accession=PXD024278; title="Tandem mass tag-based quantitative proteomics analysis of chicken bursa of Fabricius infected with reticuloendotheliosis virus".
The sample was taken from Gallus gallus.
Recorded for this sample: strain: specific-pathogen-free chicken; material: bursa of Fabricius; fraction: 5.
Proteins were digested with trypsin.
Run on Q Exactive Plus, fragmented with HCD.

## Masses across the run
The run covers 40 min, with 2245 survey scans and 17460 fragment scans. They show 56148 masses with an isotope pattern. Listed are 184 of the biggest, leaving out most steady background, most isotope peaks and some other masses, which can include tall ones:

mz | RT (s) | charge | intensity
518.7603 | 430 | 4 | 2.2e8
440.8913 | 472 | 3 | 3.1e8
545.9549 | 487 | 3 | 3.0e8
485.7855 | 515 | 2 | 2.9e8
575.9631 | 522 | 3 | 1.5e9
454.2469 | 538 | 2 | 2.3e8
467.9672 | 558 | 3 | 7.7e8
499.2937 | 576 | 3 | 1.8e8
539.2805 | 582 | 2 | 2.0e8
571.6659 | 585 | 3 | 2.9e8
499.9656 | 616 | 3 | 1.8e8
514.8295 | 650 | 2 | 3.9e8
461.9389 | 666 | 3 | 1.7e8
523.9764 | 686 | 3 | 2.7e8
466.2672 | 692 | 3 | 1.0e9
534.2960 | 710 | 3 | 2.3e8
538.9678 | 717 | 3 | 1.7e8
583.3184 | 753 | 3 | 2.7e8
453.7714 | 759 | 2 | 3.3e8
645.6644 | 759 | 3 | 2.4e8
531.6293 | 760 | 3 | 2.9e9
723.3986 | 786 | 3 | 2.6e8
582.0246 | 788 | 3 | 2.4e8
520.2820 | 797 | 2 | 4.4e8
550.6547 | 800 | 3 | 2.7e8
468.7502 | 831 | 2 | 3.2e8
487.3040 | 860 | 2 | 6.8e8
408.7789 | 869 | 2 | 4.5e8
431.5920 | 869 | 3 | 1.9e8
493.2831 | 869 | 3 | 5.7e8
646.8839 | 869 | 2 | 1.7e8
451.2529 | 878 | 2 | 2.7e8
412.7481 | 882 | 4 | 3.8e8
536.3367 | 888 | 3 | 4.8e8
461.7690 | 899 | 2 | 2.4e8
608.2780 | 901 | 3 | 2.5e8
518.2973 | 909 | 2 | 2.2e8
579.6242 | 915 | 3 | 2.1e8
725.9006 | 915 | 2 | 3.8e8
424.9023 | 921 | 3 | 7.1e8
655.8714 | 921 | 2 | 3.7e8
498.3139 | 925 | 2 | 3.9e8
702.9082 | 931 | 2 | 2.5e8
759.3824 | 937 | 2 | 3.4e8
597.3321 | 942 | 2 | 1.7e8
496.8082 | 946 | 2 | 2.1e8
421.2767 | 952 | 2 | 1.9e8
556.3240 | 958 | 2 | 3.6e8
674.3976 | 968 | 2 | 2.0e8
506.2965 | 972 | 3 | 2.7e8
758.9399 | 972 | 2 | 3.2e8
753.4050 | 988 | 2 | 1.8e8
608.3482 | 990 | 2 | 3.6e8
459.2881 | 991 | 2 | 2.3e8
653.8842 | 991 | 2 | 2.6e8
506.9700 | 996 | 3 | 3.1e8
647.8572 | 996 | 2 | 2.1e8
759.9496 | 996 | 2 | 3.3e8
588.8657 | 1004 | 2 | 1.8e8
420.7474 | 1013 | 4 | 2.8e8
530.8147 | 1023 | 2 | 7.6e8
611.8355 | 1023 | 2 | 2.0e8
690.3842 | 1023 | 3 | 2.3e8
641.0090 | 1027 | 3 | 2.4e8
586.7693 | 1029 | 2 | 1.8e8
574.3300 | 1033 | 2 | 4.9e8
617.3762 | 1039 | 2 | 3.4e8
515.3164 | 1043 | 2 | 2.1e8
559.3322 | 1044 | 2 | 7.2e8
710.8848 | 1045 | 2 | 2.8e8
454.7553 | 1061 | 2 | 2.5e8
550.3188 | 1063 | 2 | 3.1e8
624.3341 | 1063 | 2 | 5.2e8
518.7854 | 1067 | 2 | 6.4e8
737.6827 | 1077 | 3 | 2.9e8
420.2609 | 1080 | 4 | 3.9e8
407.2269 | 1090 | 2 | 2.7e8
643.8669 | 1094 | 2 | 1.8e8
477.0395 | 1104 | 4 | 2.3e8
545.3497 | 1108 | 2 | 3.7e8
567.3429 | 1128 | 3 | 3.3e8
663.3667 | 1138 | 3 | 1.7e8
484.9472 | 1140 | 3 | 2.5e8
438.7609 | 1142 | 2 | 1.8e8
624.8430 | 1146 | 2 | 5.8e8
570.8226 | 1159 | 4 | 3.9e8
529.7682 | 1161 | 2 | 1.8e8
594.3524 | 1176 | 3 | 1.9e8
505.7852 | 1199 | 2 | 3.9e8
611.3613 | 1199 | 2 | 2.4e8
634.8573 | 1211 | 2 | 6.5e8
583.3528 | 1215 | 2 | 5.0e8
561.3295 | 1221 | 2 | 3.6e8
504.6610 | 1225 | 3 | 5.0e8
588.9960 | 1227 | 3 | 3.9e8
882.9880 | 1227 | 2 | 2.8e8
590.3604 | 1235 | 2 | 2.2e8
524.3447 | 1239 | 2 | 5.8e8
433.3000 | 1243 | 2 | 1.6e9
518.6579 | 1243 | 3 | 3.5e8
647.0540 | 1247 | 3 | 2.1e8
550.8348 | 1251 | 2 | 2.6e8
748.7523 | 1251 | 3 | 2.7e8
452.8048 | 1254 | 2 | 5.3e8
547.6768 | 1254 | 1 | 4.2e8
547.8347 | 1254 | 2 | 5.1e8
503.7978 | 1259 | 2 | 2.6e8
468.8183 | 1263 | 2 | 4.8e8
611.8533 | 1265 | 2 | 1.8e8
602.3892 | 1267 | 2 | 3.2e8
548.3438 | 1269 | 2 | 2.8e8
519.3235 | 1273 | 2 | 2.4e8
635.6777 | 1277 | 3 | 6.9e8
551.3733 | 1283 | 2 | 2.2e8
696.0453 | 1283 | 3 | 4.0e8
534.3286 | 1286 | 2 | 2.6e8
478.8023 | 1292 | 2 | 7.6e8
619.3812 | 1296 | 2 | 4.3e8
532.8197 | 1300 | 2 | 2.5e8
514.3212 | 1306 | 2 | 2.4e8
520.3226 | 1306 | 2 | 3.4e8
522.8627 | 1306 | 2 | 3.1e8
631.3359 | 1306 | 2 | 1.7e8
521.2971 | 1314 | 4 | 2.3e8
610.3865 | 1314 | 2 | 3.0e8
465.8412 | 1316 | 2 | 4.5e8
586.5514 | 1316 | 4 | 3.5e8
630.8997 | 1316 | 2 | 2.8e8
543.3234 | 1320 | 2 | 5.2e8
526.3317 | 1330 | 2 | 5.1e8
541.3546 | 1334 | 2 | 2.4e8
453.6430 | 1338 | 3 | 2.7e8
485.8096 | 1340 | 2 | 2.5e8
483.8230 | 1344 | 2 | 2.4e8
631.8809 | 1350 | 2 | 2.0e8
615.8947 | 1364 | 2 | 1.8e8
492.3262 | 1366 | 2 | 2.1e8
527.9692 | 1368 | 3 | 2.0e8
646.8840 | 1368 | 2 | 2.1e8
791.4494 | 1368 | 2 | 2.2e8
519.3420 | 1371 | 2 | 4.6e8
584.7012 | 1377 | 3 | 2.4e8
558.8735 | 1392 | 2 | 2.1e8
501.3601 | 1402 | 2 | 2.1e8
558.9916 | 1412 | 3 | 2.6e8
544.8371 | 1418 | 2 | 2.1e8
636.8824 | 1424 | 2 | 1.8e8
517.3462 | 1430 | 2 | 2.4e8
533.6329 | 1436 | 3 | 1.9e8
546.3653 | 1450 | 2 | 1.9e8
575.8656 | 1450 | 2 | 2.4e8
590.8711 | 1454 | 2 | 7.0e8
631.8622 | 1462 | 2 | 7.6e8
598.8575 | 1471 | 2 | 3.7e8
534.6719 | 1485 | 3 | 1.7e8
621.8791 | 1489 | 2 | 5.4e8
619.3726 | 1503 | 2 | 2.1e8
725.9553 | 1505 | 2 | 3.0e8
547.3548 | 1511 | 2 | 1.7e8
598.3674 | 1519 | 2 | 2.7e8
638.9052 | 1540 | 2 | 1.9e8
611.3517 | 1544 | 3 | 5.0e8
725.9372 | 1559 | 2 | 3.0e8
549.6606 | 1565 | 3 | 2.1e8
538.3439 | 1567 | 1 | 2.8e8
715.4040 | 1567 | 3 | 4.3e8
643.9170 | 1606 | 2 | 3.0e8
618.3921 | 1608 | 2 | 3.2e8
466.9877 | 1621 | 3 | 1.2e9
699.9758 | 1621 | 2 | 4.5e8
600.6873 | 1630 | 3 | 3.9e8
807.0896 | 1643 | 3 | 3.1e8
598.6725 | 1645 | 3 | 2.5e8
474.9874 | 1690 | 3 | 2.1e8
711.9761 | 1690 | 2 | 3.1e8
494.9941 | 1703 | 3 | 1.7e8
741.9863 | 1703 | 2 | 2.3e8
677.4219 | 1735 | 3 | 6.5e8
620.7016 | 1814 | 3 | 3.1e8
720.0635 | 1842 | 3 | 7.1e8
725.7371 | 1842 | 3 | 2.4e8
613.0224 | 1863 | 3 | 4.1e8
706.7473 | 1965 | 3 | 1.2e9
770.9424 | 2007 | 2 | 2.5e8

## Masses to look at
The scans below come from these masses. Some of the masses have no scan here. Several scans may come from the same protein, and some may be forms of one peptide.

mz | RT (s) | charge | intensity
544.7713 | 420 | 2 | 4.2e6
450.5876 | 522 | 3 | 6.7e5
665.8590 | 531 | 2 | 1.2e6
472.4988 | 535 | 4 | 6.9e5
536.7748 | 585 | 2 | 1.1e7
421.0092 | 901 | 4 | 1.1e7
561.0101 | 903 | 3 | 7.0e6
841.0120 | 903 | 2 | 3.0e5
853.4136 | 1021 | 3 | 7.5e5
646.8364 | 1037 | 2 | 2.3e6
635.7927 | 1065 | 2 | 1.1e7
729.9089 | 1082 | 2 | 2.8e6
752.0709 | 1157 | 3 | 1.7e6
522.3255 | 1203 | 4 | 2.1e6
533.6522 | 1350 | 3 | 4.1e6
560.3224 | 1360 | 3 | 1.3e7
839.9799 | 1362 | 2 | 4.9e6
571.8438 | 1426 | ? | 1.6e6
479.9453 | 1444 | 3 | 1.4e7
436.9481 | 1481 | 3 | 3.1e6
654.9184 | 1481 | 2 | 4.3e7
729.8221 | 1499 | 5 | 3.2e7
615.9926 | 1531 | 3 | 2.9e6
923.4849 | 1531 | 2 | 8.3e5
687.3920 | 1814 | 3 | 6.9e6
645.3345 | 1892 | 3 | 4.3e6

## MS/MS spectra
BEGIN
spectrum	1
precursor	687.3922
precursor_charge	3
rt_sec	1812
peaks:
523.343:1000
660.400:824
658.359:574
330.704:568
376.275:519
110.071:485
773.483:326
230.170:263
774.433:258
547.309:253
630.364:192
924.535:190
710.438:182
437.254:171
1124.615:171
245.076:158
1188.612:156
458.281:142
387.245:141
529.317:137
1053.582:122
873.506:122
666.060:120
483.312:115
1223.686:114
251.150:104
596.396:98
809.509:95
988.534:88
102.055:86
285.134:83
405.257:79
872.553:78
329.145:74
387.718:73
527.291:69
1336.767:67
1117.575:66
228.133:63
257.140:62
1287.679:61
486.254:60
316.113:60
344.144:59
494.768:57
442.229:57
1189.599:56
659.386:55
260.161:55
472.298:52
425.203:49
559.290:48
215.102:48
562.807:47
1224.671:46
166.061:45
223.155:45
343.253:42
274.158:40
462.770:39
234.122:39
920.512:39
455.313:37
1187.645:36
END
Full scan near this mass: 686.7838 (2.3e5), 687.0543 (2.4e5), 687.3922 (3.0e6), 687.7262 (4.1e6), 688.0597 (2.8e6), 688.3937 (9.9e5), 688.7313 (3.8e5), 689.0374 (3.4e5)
Peak assignments:
523.343 → y2
660.400 → b4
330.704 → y3²⁺
376.275 → y1
110.071 → imm H
773.483 → y4
230.170 → tag ion
774.433 → b5
547.309 → b3
924.535 → b7-CH4SO
710.438 → b5-CH4SO
1124.615 → b9-CH4SO
245.076 → int(DE)
1188.612 → b9
387.245 → y4²⁺
1053.582 → b8-CH4SO
873.506 → b6
666.060 → parent-CH4SO³⁺
483.312 → b3-CH4SO
1223.686 → b10-CH4SO
251.150 → int(LH)
596.396 → b4-CH4SO
809.509 → b6-CH4SO
988.534 → b7
102.055 → imm E
285.134 → int(HF)
872.553 → y5
329.145 → int(NVD)
1336.767 → b11-CH4SO
1117.575 → b8
228.133 → int(LN)
257.140 → int(HF-CO)
1287.679 → b10
316.113 → int(DEA)
344.144 → int(VDE)
442.229 → int(LNVD)
472.298 → y6²⁺
215.102 → int(VD)
223.155 → int(LH-CO)
Best hit: [+229.1629]-M[+15.9949]GILNVDEAVLHFK[+229.1629]
Probability: 0.99

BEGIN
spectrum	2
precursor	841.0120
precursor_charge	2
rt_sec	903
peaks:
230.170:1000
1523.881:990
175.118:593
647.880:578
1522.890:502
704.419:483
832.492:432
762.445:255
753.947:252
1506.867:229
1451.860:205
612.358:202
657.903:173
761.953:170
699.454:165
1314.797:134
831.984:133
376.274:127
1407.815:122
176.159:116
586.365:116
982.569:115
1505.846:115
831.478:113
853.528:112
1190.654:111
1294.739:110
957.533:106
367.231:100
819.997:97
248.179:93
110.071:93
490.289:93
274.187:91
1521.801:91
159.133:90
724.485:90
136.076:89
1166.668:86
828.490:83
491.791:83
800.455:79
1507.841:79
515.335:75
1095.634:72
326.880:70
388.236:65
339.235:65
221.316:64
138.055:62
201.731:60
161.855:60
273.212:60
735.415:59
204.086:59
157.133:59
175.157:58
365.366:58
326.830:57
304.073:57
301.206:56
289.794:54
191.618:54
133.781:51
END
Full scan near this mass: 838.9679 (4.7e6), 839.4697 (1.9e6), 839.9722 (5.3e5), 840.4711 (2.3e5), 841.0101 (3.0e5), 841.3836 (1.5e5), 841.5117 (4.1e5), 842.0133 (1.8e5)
Peak assignments:
230.170 → tag ion
175.118 → y1
647.880 → b8²⁺
704.419 → b9²⁺
832.492 → parent-NH3²⁺
753.947 → b10²⁺
612.358 → b7²⁺
657.903 → y10²⁺
699.454 → y7
1314.797 → y10
1407.815 → b9
586.365 → y6
982.569 → b4
853.528 → b3
1294.739 → b8
957.533 → y9
367.231 → b1
110.071 → imm H
274.187 → y2
724.485 → b2
828.490 → y8
515.335 → y5
339.235 → a1
Best hit: [+229.1629]-HK[+229.1629]EELAGALVR
Probability: 0.99

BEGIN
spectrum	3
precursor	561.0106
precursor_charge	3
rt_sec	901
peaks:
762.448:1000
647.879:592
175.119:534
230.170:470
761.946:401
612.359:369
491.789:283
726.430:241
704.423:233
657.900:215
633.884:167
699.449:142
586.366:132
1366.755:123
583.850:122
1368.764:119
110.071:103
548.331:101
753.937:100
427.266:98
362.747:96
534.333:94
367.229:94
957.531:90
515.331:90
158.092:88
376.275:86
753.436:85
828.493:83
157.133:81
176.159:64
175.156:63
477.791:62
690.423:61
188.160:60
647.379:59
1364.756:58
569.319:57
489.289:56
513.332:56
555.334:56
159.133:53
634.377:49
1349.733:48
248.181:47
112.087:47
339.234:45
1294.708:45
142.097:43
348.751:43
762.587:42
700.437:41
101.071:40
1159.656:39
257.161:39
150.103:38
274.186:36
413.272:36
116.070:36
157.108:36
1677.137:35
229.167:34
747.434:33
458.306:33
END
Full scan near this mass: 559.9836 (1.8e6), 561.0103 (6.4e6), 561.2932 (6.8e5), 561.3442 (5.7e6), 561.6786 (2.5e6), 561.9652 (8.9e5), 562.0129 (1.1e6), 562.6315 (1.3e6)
Same neutral mass as scan 2, at another charge and at about the same time. The peaks in common include scan 2's y1, y2, y5, y6, y7, y8, y9 and y10²⁺.
Peak assignments:
647.879 → b8²⁺
175.119 → y1
230.170 → tag ion
612.359 → b7²⁺
491.789 → b4²⁺
704.423 → b9²⁺
657.900 → y10²⁺
699.449 → y7
586.366 → y6
583.850 → b6²⁺
110.071 → imm H
548.331 → b5²⁺
427.266 → b3²⁺
362.747 → b2²⁺
367.229 → b1
957.531 → y9
515.331 → y5
158.092 → y1-NH3
828.493 → y8
555.334 → parent-NH3³⁺
112.087 → imm R-NH3
339.234 → a1
257.161 → y2-NH3
274.186 → y2
157.108 → y1-H2O
458.306 → y4
Best hit: [+229.1629]-HK[+229.1629]EELAGALVR
Probability: 0.99

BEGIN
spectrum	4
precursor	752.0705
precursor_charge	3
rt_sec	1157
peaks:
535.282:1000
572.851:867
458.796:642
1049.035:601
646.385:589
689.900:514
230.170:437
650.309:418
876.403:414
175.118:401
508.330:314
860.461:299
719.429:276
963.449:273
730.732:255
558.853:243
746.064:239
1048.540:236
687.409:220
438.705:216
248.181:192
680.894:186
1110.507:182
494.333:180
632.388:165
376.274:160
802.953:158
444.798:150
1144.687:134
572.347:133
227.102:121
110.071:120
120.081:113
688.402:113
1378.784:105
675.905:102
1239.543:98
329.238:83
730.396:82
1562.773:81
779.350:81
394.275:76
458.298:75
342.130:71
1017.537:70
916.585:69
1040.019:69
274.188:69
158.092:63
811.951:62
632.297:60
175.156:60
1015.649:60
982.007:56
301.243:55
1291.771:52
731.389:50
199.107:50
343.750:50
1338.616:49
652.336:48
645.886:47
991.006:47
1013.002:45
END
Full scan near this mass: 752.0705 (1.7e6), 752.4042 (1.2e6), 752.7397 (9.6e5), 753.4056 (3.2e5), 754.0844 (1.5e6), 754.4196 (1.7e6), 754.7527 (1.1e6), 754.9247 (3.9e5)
Peak assignments:
535.282 → y5
572.851 → b6²⁺
458.796 → b4²⁺
646.385 → b7²⁺
689.900 → b8²⁺
230.170 → tag ion
650.309 → y6
876.403 → y8
175.118 → y1
508.330 → b5²⁺
860.461 → b11²⁺
746.064 → parent-H2O³⁺
438.705 → y8²⁺
680.894 → b8-H2O²⁺
1110.507 → y10
802.953 → b10²⁺
1144.687 → b6
227.102 → int(PE)
120.081 → imm F
1378.784 → b8
1239.543 → y11
329.238 → b1
779.350 → y7
394.275 → b3²⁺
342.130 → int(PEN[+0.9840])
916.585 → b4
274.188 → y2
158.092 → y1-NH3
632.297 → y6-H2O
1015.649 → b5
982.007 → b14-H2O²⁺
301.243 → a1
1291.771 → b7
199.107 → int(PE-CO)
343.750 → b2²⁺
1338.616 → y12
991.006 → b14²⁺
Best hit: [+229.1629]-VK[+229.1629]TEVEFSPEN[+0.9840]SSSVR
Probability: 0.99

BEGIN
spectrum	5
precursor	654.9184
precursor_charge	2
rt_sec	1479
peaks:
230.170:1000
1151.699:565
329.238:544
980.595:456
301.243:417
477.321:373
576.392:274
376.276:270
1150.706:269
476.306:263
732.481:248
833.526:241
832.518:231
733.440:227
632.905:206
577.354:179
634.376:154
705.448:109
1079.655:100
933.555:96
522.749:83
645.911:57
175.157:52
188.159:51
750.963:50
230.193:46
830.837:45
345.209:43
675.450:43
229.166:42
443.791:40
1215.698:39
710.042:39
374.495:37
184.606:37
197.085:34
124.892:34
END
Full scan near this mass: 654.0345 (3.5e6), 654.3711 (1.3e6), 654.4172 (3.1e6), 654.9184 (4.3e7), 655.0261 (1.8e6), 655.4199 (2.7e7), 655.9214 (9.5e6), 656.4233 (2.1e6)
Peak assignments:
230.170 → tag ion
329.238 → b1
980.595 → y7
301.243 → a1
477.321 → y2
576.392 → y3
376.276 → y1
476.306 → b2
732.481 → y5
833.526 → y6
832.518 → b6
733.440 → b5
577.354 → b3
634.376 → b4
705.448 → a5
933.555 → b7
645.911 → parent-H2O²⁺
675.450 → y4
Best hit: [+229.1629]-VFTGVVTK[+229.1629]
Probability: 0.99

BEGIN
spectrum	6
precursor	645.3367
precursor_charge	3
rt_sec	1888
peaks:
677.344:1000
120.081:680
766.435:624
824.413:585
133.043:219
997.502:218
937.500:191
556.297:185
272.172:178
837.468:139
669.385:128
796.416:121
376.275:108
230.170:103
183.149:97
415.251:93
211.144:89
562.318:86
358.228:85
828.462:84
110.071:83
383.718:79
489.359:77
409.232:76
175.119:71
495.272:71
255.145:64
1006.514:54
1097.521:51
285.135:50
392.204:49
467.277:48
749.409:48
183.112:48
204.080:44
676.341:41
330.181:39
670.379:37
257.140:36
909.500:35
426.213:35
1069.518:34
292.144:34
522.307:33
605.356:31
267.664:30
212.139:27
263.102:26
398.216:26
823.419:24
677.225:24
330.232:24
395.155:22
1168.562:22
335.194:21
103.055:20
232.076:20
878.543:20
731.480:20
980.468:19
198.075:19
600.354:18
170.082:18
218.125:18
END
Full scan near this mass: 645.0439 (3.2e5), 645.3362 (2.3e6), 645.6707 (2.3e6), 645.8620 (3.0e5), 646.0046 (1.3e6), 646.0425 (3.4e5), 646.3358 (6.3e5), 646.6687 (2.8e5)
Peak assignments:
677.344 → b4
120.081 → imm F
766.435 → y6
824.413 → b5
133.043 → imm C(cam)
997.502 → y8
937.500 → b6
556.297 → y4
272.172 → y2
837.468 → y7
669.385 → y5
796.416 → a5
230.170 → tag ion
183.149 → int(PL-CO)
415.251 → b2
211.144 → int(PL)
562.318 → b3
358.228 → b1
110.071 → imm H
383.718 → y6²⁺
409.232 → y3
175.119 → y1
495.272 → int(PLFH)
255.145 → y2-NH3
1097.521 → b7
285.135 → int(FH)
392.204 → y3-NH3
749.409 → y6-NH3
204.080 → int(C[+57.0215]A-CO)
257.140 → int(FH-CO)
909.500 → a6
263.102 → int(FD)
398.216 → b2-NH3
330.232 → a1
1168.562 → b8
335.194 → y5²⁺
232.076 → int(C[+57.0215]A)
980.468 → y8-NH3
Best hit: [+229.1629]-QGFDFLC[+57.0215]APLFHPR
Probability: 0.99

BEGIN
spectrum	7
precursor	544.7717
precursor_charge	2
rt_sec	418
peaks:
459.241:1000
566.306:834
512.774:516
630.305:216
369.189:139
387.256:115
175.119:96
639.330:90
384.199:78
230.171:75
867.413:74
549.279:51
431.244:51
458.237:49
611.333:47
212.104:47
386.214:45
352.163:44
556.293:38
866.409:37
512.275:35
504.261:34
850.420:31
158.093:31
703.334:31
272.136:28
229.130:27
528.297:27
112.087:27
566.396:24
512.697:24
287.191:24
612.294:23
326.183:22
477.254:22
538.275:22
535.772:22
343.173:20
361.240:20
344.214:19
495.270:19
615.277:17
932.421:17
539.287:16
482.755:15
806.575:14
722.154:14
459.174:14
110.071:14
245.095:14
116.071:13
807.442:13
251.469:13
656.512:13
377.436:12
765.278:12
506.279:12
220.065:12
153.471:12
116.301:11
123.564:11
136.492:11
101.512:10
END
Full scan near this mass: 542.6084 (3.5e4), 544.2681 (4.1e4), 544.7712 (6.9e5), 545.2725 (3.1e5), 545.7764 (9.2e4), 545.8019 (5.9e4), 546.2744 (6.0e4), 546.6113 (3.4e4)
Peak assignments:
459.241 → b3
566.306 → y5-CH4SO
512.774 → parent-CH4SO²⁺
630.305 → y5
369.189 → y3-NH3
175.119 → y1
639.330 → b5-CH4SO
230.171 → tag ion
431.244 → a3
386.214 → y3
556.293 → b4
158.093 → y1-NH3
703.334 → b5
272.136 → y2-NH3
528.297 → a4
112.087 → imm R-NH3
287.191 → b1
535.772 → parent-H2O²⁺
344.214 → b2
Best hit: [+229.1629]-GGDPM[+15.9949]PNR
Probability: 0.99

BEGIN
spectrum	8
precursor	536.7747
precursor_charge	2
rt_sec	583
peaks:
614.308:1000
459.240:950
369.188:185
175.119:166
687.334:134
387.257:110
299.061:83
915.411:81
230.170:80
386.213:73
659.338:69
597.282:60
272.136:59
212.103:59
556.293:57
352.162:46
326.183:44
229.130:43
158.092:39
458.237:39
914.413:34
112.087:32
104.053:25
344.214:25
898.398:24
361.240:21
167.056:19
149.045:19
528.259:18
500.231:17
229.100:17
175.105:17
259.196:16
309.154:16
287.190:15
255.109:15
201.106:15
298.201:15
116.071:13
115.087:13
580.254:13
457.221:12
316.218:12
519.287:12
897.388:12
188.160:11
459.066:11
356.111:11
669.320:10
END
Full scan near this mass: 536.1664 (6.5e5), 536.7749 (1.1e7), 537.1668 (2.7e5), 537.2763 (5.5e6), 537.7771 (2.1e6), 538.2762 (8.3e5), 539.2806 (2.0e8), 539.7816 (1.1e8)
Compared with scan 7, the neutral mass is about 15.99 Da lighter. Shared peaks include that scan's b1, b2, b3, b4, y1 and y3. Moved by the same mass: scan 7's b5 to 687.334, y5 to 614.308.
Peak assignments:
614.308 → y5
459.240 → b3
369.188 → y3-NH3
175.119 → y1
687.334 → b5
230.170 → tag ion
386.213 → y3
659.338 → a5
597.282 → y5-NH3
272.136 → y2-NH3
212.103 → int(PN)
556.293 → b4
158.092 → y1-NH3
112.087 → imm R-NH3
104.053 → imm M
344.214 → b2
528.259 → parent-NH3²⁺
500.231 → y4-NH3
229.100 → int(PM)
259.196 → a1
287.190 → b1
201.106 → int(PM-CO)
316.218 → a2
669.320 → b5-H2O
Best hit: [+229.1629]-GGDPMPNR
Probability: 0.99

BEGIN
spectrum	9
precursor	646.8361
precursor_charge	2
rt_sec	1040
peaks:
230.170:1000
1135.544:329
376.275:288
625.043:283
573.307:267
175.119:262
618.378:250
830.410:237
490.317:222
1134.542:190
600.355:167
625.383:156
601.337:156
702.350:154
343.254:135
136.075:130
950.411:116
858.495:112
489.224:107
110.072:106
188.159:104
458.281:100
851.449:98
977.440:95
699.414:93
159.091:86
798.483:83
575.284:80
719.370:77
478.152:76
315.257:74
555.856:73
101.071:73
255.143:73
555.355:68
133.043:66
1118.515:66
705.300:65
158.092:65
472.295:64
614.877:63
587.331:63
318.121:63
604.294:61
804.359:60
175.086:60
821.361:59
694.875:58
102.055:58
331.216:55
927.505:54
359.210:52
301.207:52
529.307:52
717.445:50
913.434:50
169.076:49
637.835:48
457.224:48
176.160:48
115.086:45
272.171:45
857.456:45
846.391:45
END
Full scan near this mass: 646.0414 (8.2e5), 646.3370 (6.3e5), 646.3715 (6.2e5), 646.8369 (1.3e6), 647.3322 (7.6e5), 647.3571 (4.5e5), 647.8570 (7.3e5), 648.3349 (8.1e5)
Peak assignments:
230.170 → tag ion
175.119 → y1
600.355 → b3
343.254 → b1
950.411 → y7
699.414 → b4
798.483 → b5
478.152 → y3-NH3
315.257 → a1
101.071 → imm Q
133.043 → imm C(cam)
158.092 → y1-NH3
472.295 → b2
318.121 → y2-NH3
804.359 → y6-NH3
821.361 → y6
102.055 → imm E
637.835 → parent-H2O²⁺
Best hit: [+229.1629]-IEQVVC[+57.0215]C[+57.0215]R
Probability: 0.98

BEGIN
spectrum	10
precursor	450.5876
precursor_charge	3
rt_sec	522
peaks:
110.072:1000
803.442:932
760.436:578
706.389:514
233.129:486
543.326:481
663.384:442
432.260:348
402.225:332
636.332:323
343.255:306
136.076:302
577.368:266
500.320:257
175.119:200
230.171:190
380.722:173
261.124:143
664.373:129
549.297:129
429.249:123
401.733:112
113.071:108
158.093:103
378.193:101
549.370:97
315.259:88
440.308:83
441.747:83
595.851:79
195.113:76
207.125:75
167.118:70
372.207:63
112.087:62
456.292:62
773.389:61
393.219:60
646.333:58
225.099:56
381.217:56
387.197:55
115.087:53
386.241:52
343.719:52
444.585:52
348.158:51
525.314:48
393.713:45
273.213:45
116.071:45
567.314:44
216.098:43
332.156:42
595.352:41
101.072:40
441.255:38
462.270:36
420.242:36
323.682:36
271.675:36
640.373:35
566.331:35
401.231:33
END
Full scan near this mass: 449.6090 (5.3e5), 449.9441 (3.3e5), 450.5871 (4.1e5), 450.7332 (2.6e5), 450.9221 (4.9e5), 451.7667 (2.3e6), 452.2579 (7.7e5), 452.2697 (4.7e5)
Peak assignments:
110.072 → imm H
636.332 → y6
343.255 → b1
577.368 → b3
175.119 → y1
230.171 → tag ion
549.297 → y5
158.093 → y1-NH3
378.193 → y7-H2O²⁺
549.370 → a3
315.259 → a1
440.308 → b2
112.087 → imm R-NH3
773.389 → y7
387.197 → y7²⁺
444.585 → parent-H2O³⁺
332.156 → y3-NH3
462.270 → y4
401.231 → b5²⁺
Best hit: [+229.1629]-LPHHSSLSSR
Probability: 0.99

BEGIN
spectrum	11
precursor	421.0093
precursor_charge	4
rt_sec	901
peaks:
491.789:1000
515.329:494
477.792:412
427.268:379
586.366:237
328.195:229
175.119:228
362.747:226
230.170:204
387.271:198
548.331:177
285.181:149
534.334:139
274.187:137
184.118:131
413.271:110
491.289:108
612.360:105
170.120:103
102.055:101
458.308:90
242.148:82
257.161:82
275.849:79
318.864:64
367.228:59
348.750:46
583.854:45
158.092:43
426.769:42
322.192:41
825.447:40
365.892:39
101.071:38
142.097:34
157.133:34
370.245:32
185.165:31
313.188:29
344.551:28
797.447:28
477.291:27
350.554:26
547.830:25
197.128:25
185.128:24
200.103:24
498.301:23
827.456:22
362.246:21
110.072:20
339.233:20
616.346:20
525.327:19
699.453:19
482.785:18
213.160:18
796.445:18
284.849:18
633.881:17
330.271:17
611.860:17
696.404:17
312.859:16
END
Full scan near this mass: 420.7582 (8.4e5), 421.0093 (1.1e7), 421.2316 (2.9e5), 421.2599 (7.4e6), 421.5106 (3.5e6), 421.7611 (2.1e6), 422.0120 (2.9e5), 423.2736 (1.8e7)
The same neutral mass as scan 2, at another charge and at about the same time. The peaks in common include scan 2's b1, b7²⁺, y1, y2, y5, y6 and y7.
Peak assignments:
491.789 → b4²⁺
515.329 → y5
427.268 → b3²⁺
586.366 → y6
328.195 → b4³⁺
175.119 → y1
362.747 → b2²⁺
230.170 → tag ion
387.271 → y3
548.331 → b5²⁺
285.181 → b3³⁺
274.187 → y2
184.118 → b1²⁺
612.360 → b7²⁺
102.055 → imm E
458.308 → y4
242.148 → int(LAG)
257.161 → y2-NH3
367.228 → b1
583.854 → b6²⁺
158.092 → y1-NH3
365.892 → b5³⁺
157.133 → int(LA-CO)
370.245 → y3-NH3
185.165 → int(LV-CO)
313.188 → int(LAGA)
185.128 → int(LA)
200.103 → int(AGA)
498.301 → y5-NH3
110.072 → imm H
339.233 → a1
616.346 → int(K[+229.1629]EE)
699.453 → y7
482.785 → b4-H2O²⁺
213.160 → int(LV)
Best hit: [+229.1629]-HK[+229.1629]EELAGALVR
Probability: 0.99

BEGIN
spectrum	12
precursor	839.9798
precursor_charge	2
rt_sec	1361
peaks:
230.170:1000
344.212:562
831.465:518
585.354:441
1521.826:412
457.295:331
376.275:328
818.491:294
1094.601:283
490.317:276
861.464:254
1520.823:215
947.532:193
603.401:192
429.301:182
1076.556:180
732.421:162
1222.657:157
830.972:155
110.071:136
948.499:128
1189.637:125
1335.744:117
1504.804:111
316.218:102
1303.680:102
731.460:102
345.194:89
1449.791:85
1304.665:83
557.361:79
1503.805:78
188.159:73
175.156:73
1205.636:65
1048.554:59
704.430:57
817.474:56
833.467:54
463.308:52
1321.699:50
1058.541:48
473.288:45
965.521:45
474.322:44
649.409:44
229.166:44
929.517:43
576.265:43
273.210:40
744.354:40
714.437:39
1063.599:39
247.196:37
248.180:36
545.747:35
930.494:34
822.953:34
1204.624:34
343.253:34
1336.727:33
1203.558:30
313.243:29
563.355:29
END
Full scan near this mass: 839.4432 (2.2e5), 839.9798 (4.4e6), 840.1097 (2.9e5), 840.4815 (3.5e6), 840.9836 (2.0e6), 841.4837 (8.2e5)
Peak assignments:
230.170 → tag ion
344.212 → b1
831.465 → parent-NH3²⁺
585.354 → b3
457.295 → b2
376.275 → y1
818.491 → y5
1094.601 → y7
490.317 → y2
861.464 → b5
947.532 → y6
603.401 → y3
429.301 → a2
1076.556 → b7
732.421 → b4
1222.657 → y8
830.972 → parent-H2O²⁺
948.499 → b6
1189.637 → b8
1335.744 → y9
316.218 → a1
1303.680 → b9
731.460 → y4
557.361 → a3
1205.636 → y8-NH3
1048.554 → a7
704.430 → a4
833.467 → a5
1058.541 → b7-H2O
473.288 → y2-NH3
929.517 → y6-H2O
714.437 → y4-NH3
930.494 → b6-H2O
Best hit: [+229.1629]-NLQFESQLNK[+229.1629]
Probability: 0.99

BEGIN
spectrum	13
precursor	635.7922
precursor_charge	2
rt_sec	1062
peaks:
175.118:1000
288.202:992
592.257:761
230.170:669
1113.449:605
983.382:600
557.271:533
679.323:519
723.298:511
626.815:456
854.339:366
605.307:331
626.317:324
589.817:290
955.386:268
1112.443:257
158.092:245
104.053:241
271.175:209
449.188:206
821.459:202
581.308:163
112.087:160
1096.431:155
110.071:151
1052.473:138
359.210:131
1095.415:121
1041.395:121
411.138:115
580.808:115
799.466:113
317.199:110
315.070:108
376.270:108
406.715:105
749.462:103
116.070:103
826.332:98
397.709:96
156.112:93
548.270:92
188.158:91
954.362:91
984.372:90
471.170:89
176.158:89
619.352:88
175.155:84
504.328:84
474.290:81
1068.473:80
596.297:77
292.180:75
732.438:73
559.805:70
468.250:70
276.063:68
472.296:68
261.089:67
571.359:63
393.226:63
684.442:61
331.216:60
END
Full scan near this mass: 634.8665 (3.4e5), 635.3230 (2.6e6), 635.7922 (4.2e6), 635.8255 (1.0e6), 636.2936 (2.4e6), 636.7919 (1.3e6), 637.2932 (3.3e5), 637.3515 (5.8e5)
Peak assignments:
175.118 → y1
288.202 → y2
592.257 → b3
230.170 → tag ion
983.382 → b6
679.323 → y5
723.298 → b4
854.339 → b5
955.386 → a6
158.092 → y1-NH3
104.053 → imm M
271.175 → y2-NH3
112.087 → imm R-NH3
317.199 → b1
276.063 → int(C[+57.0215]D)
261.089 → int(ME)
Best hit: [+229.1629]-SC[+57.0215]DMMELR
Probability: 0.99

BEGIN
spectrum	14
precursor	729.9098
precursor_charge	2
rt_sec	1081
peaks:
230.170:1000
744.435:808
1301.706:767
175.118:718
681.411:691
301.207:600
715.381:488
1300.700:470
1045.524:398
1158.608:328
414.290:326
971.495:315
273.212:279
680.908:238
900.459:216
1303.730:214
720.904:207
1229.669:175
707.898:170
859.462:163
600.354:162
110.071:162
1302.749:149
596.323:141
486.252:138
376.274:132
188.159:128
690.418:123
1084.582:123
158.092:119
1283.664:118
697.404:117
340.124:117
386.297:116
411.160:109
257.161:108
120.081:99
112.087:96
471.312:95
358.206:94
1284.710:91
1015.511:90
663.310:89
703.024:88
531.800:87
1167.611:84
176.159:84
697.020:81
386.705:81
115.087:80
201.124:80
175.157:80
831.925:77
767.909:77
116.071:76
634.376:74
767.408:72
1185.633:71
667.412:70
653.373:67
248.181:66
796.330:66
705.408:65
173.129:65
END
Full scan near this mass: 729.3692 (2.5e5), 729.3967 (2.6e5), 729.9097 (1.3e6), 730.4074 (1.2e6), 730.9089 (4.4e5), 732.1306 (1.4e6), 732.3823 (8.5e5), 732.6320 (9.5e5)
Peak assignments:
230.170 → tag ion
744.435 → y7
175.118 → y1
301.207 → b1
715.381 → b5
1045.524 → y10
1158.608 → y11
414.290 → b2
971.495 → b8
273.212 → a1
900.459 → b7
720.904 → parent-H2O²⁺
859.462 → y8
600.354 → b4
1084.582 → b9
158.092 → y1-NH3
386.297 → a2
257.161 → y2-NH3
112.087 → imm R-NH3
471.312 → b3
358.206 → y3-NH3
1167.611 → b10-H2O
201.124 → int(TV)
1185.633 → b10
173.129 → int(TV-CO)
Best hit: [+229.1629]-AIGEDGQALTVR
Probability: 0.99

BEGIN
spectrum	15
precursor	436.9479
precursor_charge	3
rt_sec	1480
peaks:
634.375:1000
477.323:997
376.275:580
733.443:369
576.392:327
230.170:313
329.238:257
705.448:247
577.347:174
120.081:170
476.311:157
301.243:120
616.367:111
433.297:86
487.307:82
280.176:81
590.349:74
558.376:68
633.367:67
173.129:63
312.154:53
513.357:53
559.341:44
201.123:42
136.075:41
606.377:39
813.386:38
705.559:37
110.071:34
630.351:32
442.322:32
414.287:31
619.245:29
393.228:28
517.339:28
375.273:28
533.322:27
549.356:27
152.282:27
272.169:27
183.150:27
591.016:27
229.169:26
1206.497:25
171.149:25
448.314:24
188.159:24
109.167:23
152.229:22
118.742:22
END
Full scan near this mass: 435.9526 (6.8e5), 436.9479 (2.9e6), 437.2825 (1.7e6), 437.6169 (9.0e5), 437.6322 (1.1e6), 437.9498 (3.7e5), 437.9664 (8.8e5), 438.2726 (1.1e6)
Same neutral mass as scan 5, in a different charge state and at about the same time. Recurring here: scan 5's b1, b2, b4, b5, y1, y2 and y3.
Peak assignments:
634.375 → b4
477.323 → y2
376.275 → y1
733.443 → b5
576.392 → y3
230.170 → tag ion
329.238 → b1
705.448 → a5
120.081 → imm F
476.311 → b2
301.243 → a1
616.367 → b4-H2O
558.376 → y3-H2O
173.129 → int(VT-CO)
559.341 → b3-H2O
201.123 → int(VT)
606.377 → a4
549.356 → a3
448.314 → a2
Best hit: [+229.1629]-VFTGVVTK[+229.1629]
Probability: 0.99

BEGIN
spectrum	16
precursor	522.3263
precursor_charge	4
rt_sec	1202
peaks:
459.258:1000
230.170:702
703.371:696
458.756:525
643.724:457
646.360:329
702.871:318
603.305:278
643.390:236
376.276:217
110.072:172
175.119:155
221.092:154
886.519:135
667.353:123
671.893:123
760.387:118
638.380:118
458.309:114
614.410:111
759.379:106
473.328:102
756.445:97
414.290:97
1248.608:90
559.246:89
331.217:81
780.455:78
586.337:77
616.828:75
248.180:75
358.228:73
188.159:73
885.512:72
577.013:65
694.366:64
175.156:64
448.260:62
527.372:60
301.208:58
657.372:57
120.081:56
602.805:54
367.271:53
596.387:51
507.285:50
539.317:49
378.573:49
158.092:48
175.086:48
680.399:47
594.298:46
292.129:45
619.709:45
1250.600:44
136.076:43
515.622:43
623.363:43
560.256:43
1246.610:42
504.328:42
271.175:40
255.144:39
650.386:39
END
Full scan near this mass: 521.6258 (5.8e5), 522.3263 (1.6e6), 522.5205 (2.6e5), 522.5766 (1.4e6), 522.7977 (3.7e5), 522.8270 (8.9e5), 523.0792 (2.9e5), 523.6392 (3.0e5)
Peak assignments:
230.170 → tag ion
376.276 → y1
671.893 → y7-NH3²⁺
614.410 → b4
414.290 → b2
780.455 → y9²⁺
527.372 → b3
301.208 → b1
367.271 → y2²⁺
596.387 → b4-H2O
378.573 → y5³⁺
680.399 → y7²⁺
623.363 → y6-NH3²⁺
Best hit: [+229.1629]-ALISLPEREDK[+229.1629]K[+229.1629]
Probability: 0.90

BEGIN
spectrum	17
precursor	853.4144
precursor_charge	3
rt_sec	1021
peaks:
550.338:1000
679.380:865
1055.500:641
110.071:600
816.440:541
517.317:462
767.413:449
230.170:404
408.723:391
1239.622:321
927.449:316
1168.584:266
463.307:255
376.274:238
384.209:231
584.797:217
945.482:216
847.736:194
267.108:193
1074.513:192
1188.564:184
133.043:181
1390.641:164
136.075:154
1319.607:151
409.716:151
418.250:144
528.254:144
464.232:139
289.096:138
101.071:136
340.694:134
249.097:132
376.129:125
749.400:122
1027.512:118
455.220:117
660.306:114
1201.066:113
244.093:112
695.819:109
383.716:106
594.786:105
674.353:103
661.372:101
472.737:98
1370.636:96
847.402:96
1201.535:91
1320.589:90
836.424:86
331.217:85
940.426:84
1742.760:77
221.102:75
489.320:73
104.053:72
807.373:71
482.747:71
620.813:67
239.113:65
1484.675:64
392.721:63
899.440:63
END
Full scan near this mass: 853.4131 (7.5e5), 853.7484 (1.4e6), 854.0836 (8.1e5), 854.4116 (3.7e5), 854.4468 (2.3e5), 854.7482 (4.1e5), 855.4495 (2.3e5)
Peak assignments:
550.338 → y3
679.380 → y4
1055.500 → b7
110.071 → imm H
816.440 → y5
517.317 → b3
767.413 → b5
230.170 → tag ion
408.723 → y5²⁺
1239.622 → b9
927.449 → b6
1168.584 → b8
463.307 → y2
376.274 → y1
945.482 → y6
847.736 → parent-NH3³⁺
267.108 → int(EH)
1074.513 → y7
1188.564 → y8
133.043 → imm C(cam)
1390.641 → y10
136.075 → imm Y
1319.607 → y9
418.250 → b2
289.096 → int(C[+57.0215]Q)
101.071 → imm Q
249.097 → int(EH-H2O)
376.129 → int(SC[+57.0215]Q)
749.400 → b5-H2O
660.306 → y9²⁺
244.093 → int(NE)
695.819 → y10²⁺
594.786 → y8²⁺
661.372 → y4-H2O
847.402 → parent-H2O³⁺
331.217 → b1
940.426 → b14²⁺
489.320 → a3
104.053 → imm M
239.113 → int(EH-CO)
Best hit: [+229.1629]-TSVYSC[+57.0215]QLAMNEEHESSK[+229.1629]
Probability: 0.99

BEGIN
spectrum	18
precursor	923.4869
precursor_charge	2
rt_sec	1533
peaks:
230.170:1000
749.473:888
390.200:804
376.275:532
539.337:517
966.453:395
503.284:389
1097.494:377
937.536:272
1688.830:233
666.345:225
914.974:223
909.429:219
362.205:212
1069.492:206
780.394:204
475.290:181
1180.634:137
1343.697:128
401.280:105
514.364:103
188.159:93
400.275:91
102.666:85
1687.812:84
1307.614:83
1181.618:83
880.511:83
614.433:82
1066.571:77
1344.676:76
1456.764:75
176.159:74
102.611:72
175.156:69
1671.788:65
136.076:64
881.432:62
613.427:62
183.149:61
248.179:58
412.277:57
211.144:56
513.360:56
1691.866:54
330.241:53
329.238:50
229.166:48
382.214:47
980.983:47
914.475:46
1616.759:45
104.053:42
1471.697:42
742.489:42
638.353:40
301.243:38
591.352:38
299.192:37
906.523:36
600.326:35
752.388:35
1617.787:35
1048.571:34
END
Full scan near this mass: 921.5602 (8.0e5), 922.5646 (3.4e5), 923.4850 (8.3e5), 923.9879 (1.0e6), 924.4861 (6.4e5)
Peak assignments:
230.170 → tag ion
749.473 → y4
390.200 → b1
376.275 → y1
539.337 → y2
966.453 → b6
503.284 → b2
1097.494 → b7
937.536 → y6
666.345 → b3
914.974 → parent-NH3²⁺
909.429 → b5
362.205 → a1
1069.492 → a7
780.394 → b4
475.290 → a2
1343.697 → y9
880.511 → y5
1066.571 → y7
1456.764 → y10
136.076 → imm Y
881.432 → a5
183.149 → int(PI-CO)
211.144 → int(PI)
914.475 → parent-H2O²⁺
104.053 → imm M
638.353 → a3
1048.571 → y7-H2O
Best hit: [+229.1629]-C[+57.0215]IYNEGMPIYK[+229.1629]
Probability: 0.99

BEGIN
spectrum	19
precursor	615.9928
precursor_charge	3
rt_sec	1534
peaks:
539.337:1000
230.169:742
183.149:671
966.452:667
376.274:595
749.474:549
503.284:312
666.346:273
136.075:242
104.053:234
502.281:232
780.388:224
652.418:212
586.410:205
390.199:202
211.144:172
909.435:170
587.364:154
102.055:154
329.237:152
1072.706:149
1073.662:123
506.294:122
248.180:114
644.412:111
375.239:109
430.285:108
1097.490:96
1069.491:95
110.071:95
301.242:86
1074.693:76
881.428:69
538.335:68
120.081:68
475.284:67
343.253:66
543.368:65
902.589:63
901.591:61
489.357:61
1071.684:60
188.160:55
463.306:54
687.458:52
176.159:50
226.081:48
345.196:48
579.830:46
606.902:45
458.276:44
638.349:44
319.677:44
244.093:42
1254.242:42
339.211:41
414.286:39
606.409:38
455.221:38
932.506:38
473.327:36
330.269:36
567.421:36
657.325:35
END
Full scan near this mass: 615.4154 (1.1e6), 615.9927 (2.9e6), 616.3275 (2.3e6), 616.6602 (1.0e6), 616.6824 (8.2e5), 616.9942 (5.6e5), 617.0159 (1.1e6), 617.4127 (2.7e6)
Same neutral mass as scan 18, in a different charge state and at about the same time. Recurring here: that scan's b3, b4, b5, b6, b7, y1, y2 and y4.
Peak assignments:
539.337 → y2
230.169 → tag ion
183.149 → int(PI-CO)
966.452 → b6
376.274 → y1
749.474 → y4
503.284 → b2
666.346 → b3
136.075 → imm Y
104.053 → imm M
780.388 → b4
652.418 → y3
390.199 → b1
211.144 → int(PI)
909.435 → b5
102.055 → imm E
375.239 → y4²⁺
1097.490 → b7
1069.491 → a7
475.284 → a2
226.081 → int(NE-H2O)
638.349 → a3
244.093 → int(NE)
Best hit: [+229.1629]-C[+57.0215]IYNEGMPIYK[+229.1629]
Probability: 0.99

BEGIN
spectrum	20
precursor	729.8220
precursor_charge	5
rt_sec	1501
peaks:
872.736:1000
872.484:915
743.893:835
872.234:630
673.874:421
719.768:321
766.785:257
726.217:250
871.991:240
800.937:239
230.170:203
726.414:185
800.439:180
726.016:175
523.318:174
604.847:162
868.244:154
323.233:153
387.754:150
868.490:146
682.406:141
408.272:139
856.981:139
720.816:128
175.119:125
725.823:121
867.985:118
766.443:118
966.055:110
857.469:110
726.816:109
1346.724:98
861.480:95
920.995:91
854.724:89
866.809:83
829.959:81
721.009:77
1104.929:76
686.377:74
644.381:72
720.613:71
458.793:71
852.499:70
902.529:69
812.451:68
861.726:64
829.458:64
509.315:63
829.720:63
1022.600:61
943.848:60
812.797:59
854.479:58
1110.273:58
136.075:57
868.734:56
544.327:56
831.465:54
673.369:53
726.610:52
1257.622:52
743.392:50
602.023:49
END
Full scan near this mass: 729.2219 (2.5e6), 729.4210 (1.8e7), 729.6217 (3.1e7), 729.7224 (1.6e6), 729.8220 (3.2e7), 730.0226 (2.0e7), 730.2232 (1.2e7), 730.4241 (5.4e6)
Peak assignments:
743.893 → b8²⁺
673.874 → y10²⁺
719.768 → y15³⁺
726.217 → parent-NH3⁵⁺ isotope
800.937 → b9²⁺ isotope
230.170 → tag ion
726.414 → parent-NH3⁵⁺ 2nd isotope
800.439 → b9²⁺
726.016 → parent-NH3⁵⁺
523.318 → b5²⁺
604.847 → b6²⁺
323.233 → y3²⁺
387.754 → y4²⁺
408.272 → b3²⁺
856.981 → b10²⁺
175.119 → y1
725.823 → parent-H2O⁵⁺
766.443 → b13³⁺
966.055 → y13²⁺
1346.724 → y10
920.995 → b11²⁺
866.809 → y18³⁺
686.377 → b7²⁺
644.381 → y13³⁺
458.793 → b4²⁺
852.499 → y11²⁺
1022.600 → y14²⁺
136.075 → imm Y
726.610 → parent-NH3⁵⁺ 3rd isotope
Best hit: [+229.1629]-VK[+229.1629]ETEYYDILQVK[+229.1629]PTASSEEIK[+229.1629]R isolated at M+2
Probability: 0.99

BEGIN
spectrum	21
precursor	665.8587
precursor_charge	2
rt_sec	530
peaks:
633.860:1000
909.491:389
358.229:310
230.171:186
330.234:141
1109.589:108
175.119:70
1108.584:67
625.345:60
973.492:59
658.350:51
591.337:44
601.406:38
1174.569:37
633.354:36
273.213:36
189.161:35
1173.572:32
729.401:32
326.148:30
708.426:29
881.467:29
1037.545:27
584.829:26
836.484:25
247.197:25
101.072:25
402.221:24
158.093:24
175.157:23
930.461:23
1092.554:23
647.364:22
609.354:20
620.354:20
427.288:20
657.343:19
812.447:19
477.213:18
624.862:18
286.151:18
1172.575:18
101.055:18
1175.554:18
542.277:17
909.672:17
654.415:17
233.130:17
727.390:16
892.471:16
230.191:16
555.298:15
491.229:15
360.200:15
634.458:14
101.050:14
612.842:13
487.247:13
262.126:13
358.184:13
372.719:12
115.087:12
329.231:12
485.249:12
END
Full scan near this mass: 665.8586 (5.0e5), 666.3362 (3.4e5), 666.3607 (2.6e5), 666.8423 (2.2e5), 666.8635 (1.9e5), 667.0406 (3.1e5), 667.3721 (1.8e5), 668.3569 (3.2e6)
Peak assignments:
633.860 → parent-CH4SO²⁺
909.491 → y9-CH4SO
358.229 → b1
230.171 → tag ion
330.234 → a1
175.119 → y1
973.492 → y9
729.401 → y7
708.426 → b5-CH4SO
836.484 → b6-CH4SO
101.072 → imm Q
158.093 → y1-NH3
609.354 → b4-CH4SO
427.288 → a2
657.343 → parent-NH3²⁺
286.151 → y2-NH3
542.277 → y5-NH3
360.200 → y3
487.247 → y9²⁺
Best hit: [+229.1629]-QPM[+15.9949]AVQAGQR
Probability: 0.99

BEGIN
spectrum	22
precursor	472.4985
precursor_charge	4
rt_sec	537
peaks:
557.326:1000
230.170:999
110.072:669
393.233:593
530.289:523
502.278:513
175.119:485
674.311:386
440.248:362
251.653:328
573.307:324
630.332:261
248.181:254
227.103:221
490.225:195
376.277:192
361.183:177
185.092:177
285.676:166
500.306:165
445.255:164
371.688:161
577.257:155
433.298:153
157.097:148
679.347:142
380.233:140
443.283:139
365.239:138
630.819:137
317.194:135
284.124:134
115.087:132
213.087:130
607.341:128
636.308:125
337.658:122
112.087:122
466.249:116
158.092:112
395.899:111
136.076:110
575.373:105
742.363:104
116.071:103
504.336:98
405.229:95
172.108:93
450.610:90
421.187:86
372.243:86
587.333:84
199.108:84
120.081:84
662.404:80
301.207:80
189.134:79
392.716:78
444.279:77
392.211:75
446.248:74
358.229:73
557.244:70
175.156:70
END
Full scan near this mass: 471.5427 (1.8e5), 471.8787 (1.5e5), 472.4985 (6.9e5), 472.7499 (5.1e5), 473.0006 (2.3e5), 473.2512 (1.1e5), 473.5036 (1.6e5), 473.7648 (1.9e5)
Peak assignments:
230.170 → tag ion
110.072 → imm H
393.233 → b1
530.289 → b2
175.119 → y1
674.311 → y6
573.307 → y8²⁺
490.225 → y4
361.183 → y3
371.688 → b4²⁺
577.257 → y5
679.347 → y10²⁺
365.239 → a1
630.819 → y9²⁺
607.341 → b6²⁺
337.658 → y6²⁺
112.087 → imm R-NH3
158.092 → y1-NH3
136.076 → imm Y
742.363 → b4
405.229 → b6³⁺
587.333 → int(DK[+229.1629]N)
Best hit: [+229.1629]-YHPDK[+229.1629]NPSEGER
Probability: 0.99

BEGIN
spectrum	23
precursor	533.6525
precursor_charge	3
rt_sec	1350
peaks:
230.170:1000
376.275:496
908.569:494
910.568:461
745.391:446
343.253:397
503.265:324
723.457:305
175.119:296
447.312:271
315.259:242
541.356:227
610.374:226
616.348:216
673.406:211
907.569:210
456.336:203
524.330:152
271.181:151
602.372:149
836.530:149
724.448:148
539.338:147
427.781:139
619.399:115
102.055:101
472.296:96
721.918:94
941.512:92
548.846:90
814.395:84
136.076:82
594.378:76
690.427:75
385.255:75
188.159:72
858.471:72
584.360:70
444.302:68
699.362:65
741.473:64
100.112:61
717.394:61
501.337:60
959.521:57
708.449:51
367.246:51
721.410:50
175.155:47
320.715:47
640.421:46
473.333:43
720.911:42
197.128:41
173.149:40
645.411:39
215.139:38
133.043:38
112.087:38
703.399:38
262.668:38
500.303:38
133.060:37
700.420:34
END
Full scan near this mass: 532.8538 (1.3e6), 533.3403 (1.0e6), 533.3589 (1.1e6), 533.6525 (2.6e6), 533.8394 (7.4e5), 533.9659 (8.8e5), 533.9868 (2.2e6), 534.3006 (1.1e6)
Peak assignments:
230.170 → tag ion
745.391 → b5
503.265 → b3
723.457 → y6-H2O
175.119 → y1
541.356 → y4
616.348 → b4
524.330 → y4-NH3
271.181 → y4²⁺
724.448 → y6-NH3
427.781 → y7²⁺
102.055 → imm E
941.512 → b7-H2O
548.846 → y9²⁺
858.471 → b6
444.302 → y3
741.473 → y6
717.394 → a5
959.521 → b7
367.246 → int(PIR)
320.715 → y5²⁺
640.421 → y5
112.087 → imm R-NH3
262.668 → y4-NH3²⁺
Best hit: [+229.1629]-SADLEITVPIRR
Probability: 0.99

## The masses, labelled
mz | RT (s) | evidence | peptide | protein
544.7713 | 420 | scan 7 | [+229.1629]-GGDPM[+15.9949]PNR | CCAR1
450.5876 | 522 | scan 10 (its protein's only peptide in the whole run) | [+229.1629]-LPHHSSLSSR | CWF19L2 (rests on one peptide)
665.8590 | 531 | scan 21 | [+229.1629]-QPM[+15.9949]AVQAGQR | PRMT5
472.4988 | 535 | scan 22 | [+229.1629]-YHPDK[+229.1629]NPSEGER | DNAJA4
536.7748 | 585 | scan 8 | [+229.1629]-GGDPMPNR | CCAR1
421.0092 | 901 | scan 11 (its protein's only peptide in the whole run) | [+229.1629]-HK[+229.1629]EELAGALVR | RASAL3 (rests on one peptide)
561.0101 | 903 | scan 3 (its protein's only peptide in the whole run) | [+229.1629]-HK[+229.1629]EELAGALVR | RASAL3 (rests on one peptide)
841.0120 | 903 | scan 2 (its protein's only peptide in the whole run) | [+229.1629]-HK[+229.1629]EELAGALVR | RASAL3 (rests on one peptide)
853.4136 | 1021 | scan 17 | [+229.1629]-TSVYSC[+57.0215]QLAMNEEHESSK[+229.1629] | PIK3AP1
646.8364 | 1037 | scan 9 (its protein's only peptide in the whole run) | [+229.1629]-IEQVVC[+57.0215]C[+57.0215]R | RAD54L (rests on one peptide)
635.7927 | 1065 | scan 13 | [+229.1629]-SC[+57.0215]DMMELR | CCAR1
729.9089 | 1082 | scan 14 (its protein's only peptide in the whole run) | [+229.1629]-AIGEDGQALTVR | UBA7 (rests on one peptide)
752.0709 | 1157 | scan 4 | [+229.1629]-VK[+229.1629]TEVEFSPEN[+0.9840]SSSVR | PIK3AP1
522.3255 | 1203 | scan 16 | [+229.1629]-ALISLPEREDK[+229.1629]K[+229.1629] | CCAR1
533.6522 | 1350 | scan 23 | [+229.1629]-SADLEITVPIRR | PIK3AP1
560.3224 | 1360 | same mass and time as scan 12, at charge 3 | [+229.1629]-NLQFESQLNK[+229.1629] | CCAR1
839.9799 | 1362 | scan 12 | [+229.1629]-NLQFESQLNK[+229.1629] | CCAR1
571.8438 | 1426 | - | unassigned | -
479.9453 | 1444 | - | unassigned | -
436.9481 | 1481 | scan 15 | [+229.1629]-VFTGVVTK[+229.1629] | CCAR1
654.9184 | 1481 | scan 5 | [+229.1629]-VFTGVVTK[+229.1629] | CCAR1
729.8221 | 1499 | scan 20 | [+229.1629]-VK[+229.1629]ETEYYDILQVK[+229.1629]PTASSEEIK[+229.1629]R isolated at M+2 | DNAJA4
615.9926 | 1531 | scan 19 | [+229.1629]-C[+57.0215]IYNEGMPIYK[+229.1629] | DNAJA4
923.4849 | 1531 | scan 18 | [+229.1629]-C[+57.0215]IYNEGMPIYK[+229.1629] | DNAJA4
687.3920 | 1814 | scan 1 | [+229.1629]-M[+15.9949]GILNVDEAVLHFK[+229.1629] | PIK3AP1
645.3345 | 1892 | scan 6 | [+229.1629]-QGFDFLC[+57.0215]APLFHPR | PRMT5

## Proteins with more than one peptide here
- Scans 1, 4, 17 and 23: 4 peptides of Phosphoinositide 3-kinase adapter protein 1 (PIK3AP1, Q9DDT2). These scans cover residues 160-177, 210-225, 614-627 and 667-678 of its 800 residues.
- Scans 5, 7, 8, 12, 13, 15 and 16: 5 peptides of Cell division cycle and apoptosis regulator protein 1 (CCAR1, A0A8V0ZTK7). These scans cover residues 149-156, 308-315, 376-383, 790-801 and 1117-1126 of its 1163 residues.
- Scans 6 and 21: 2 peptides of Protein arginine N-methyltransferase 5 (PRMT5, A0A8V0XMM6). These scans cover residues 134-147 and 699-708 of its 748 residues.
- Scans 18, 19, 20 and 22: 3 peptides of DnaJ homolog subfamily A member 1 (DNAJA4, A0A8V1A4B0). These scans cover residues 2-24, 33-44 and 303-313 of its 403 residues.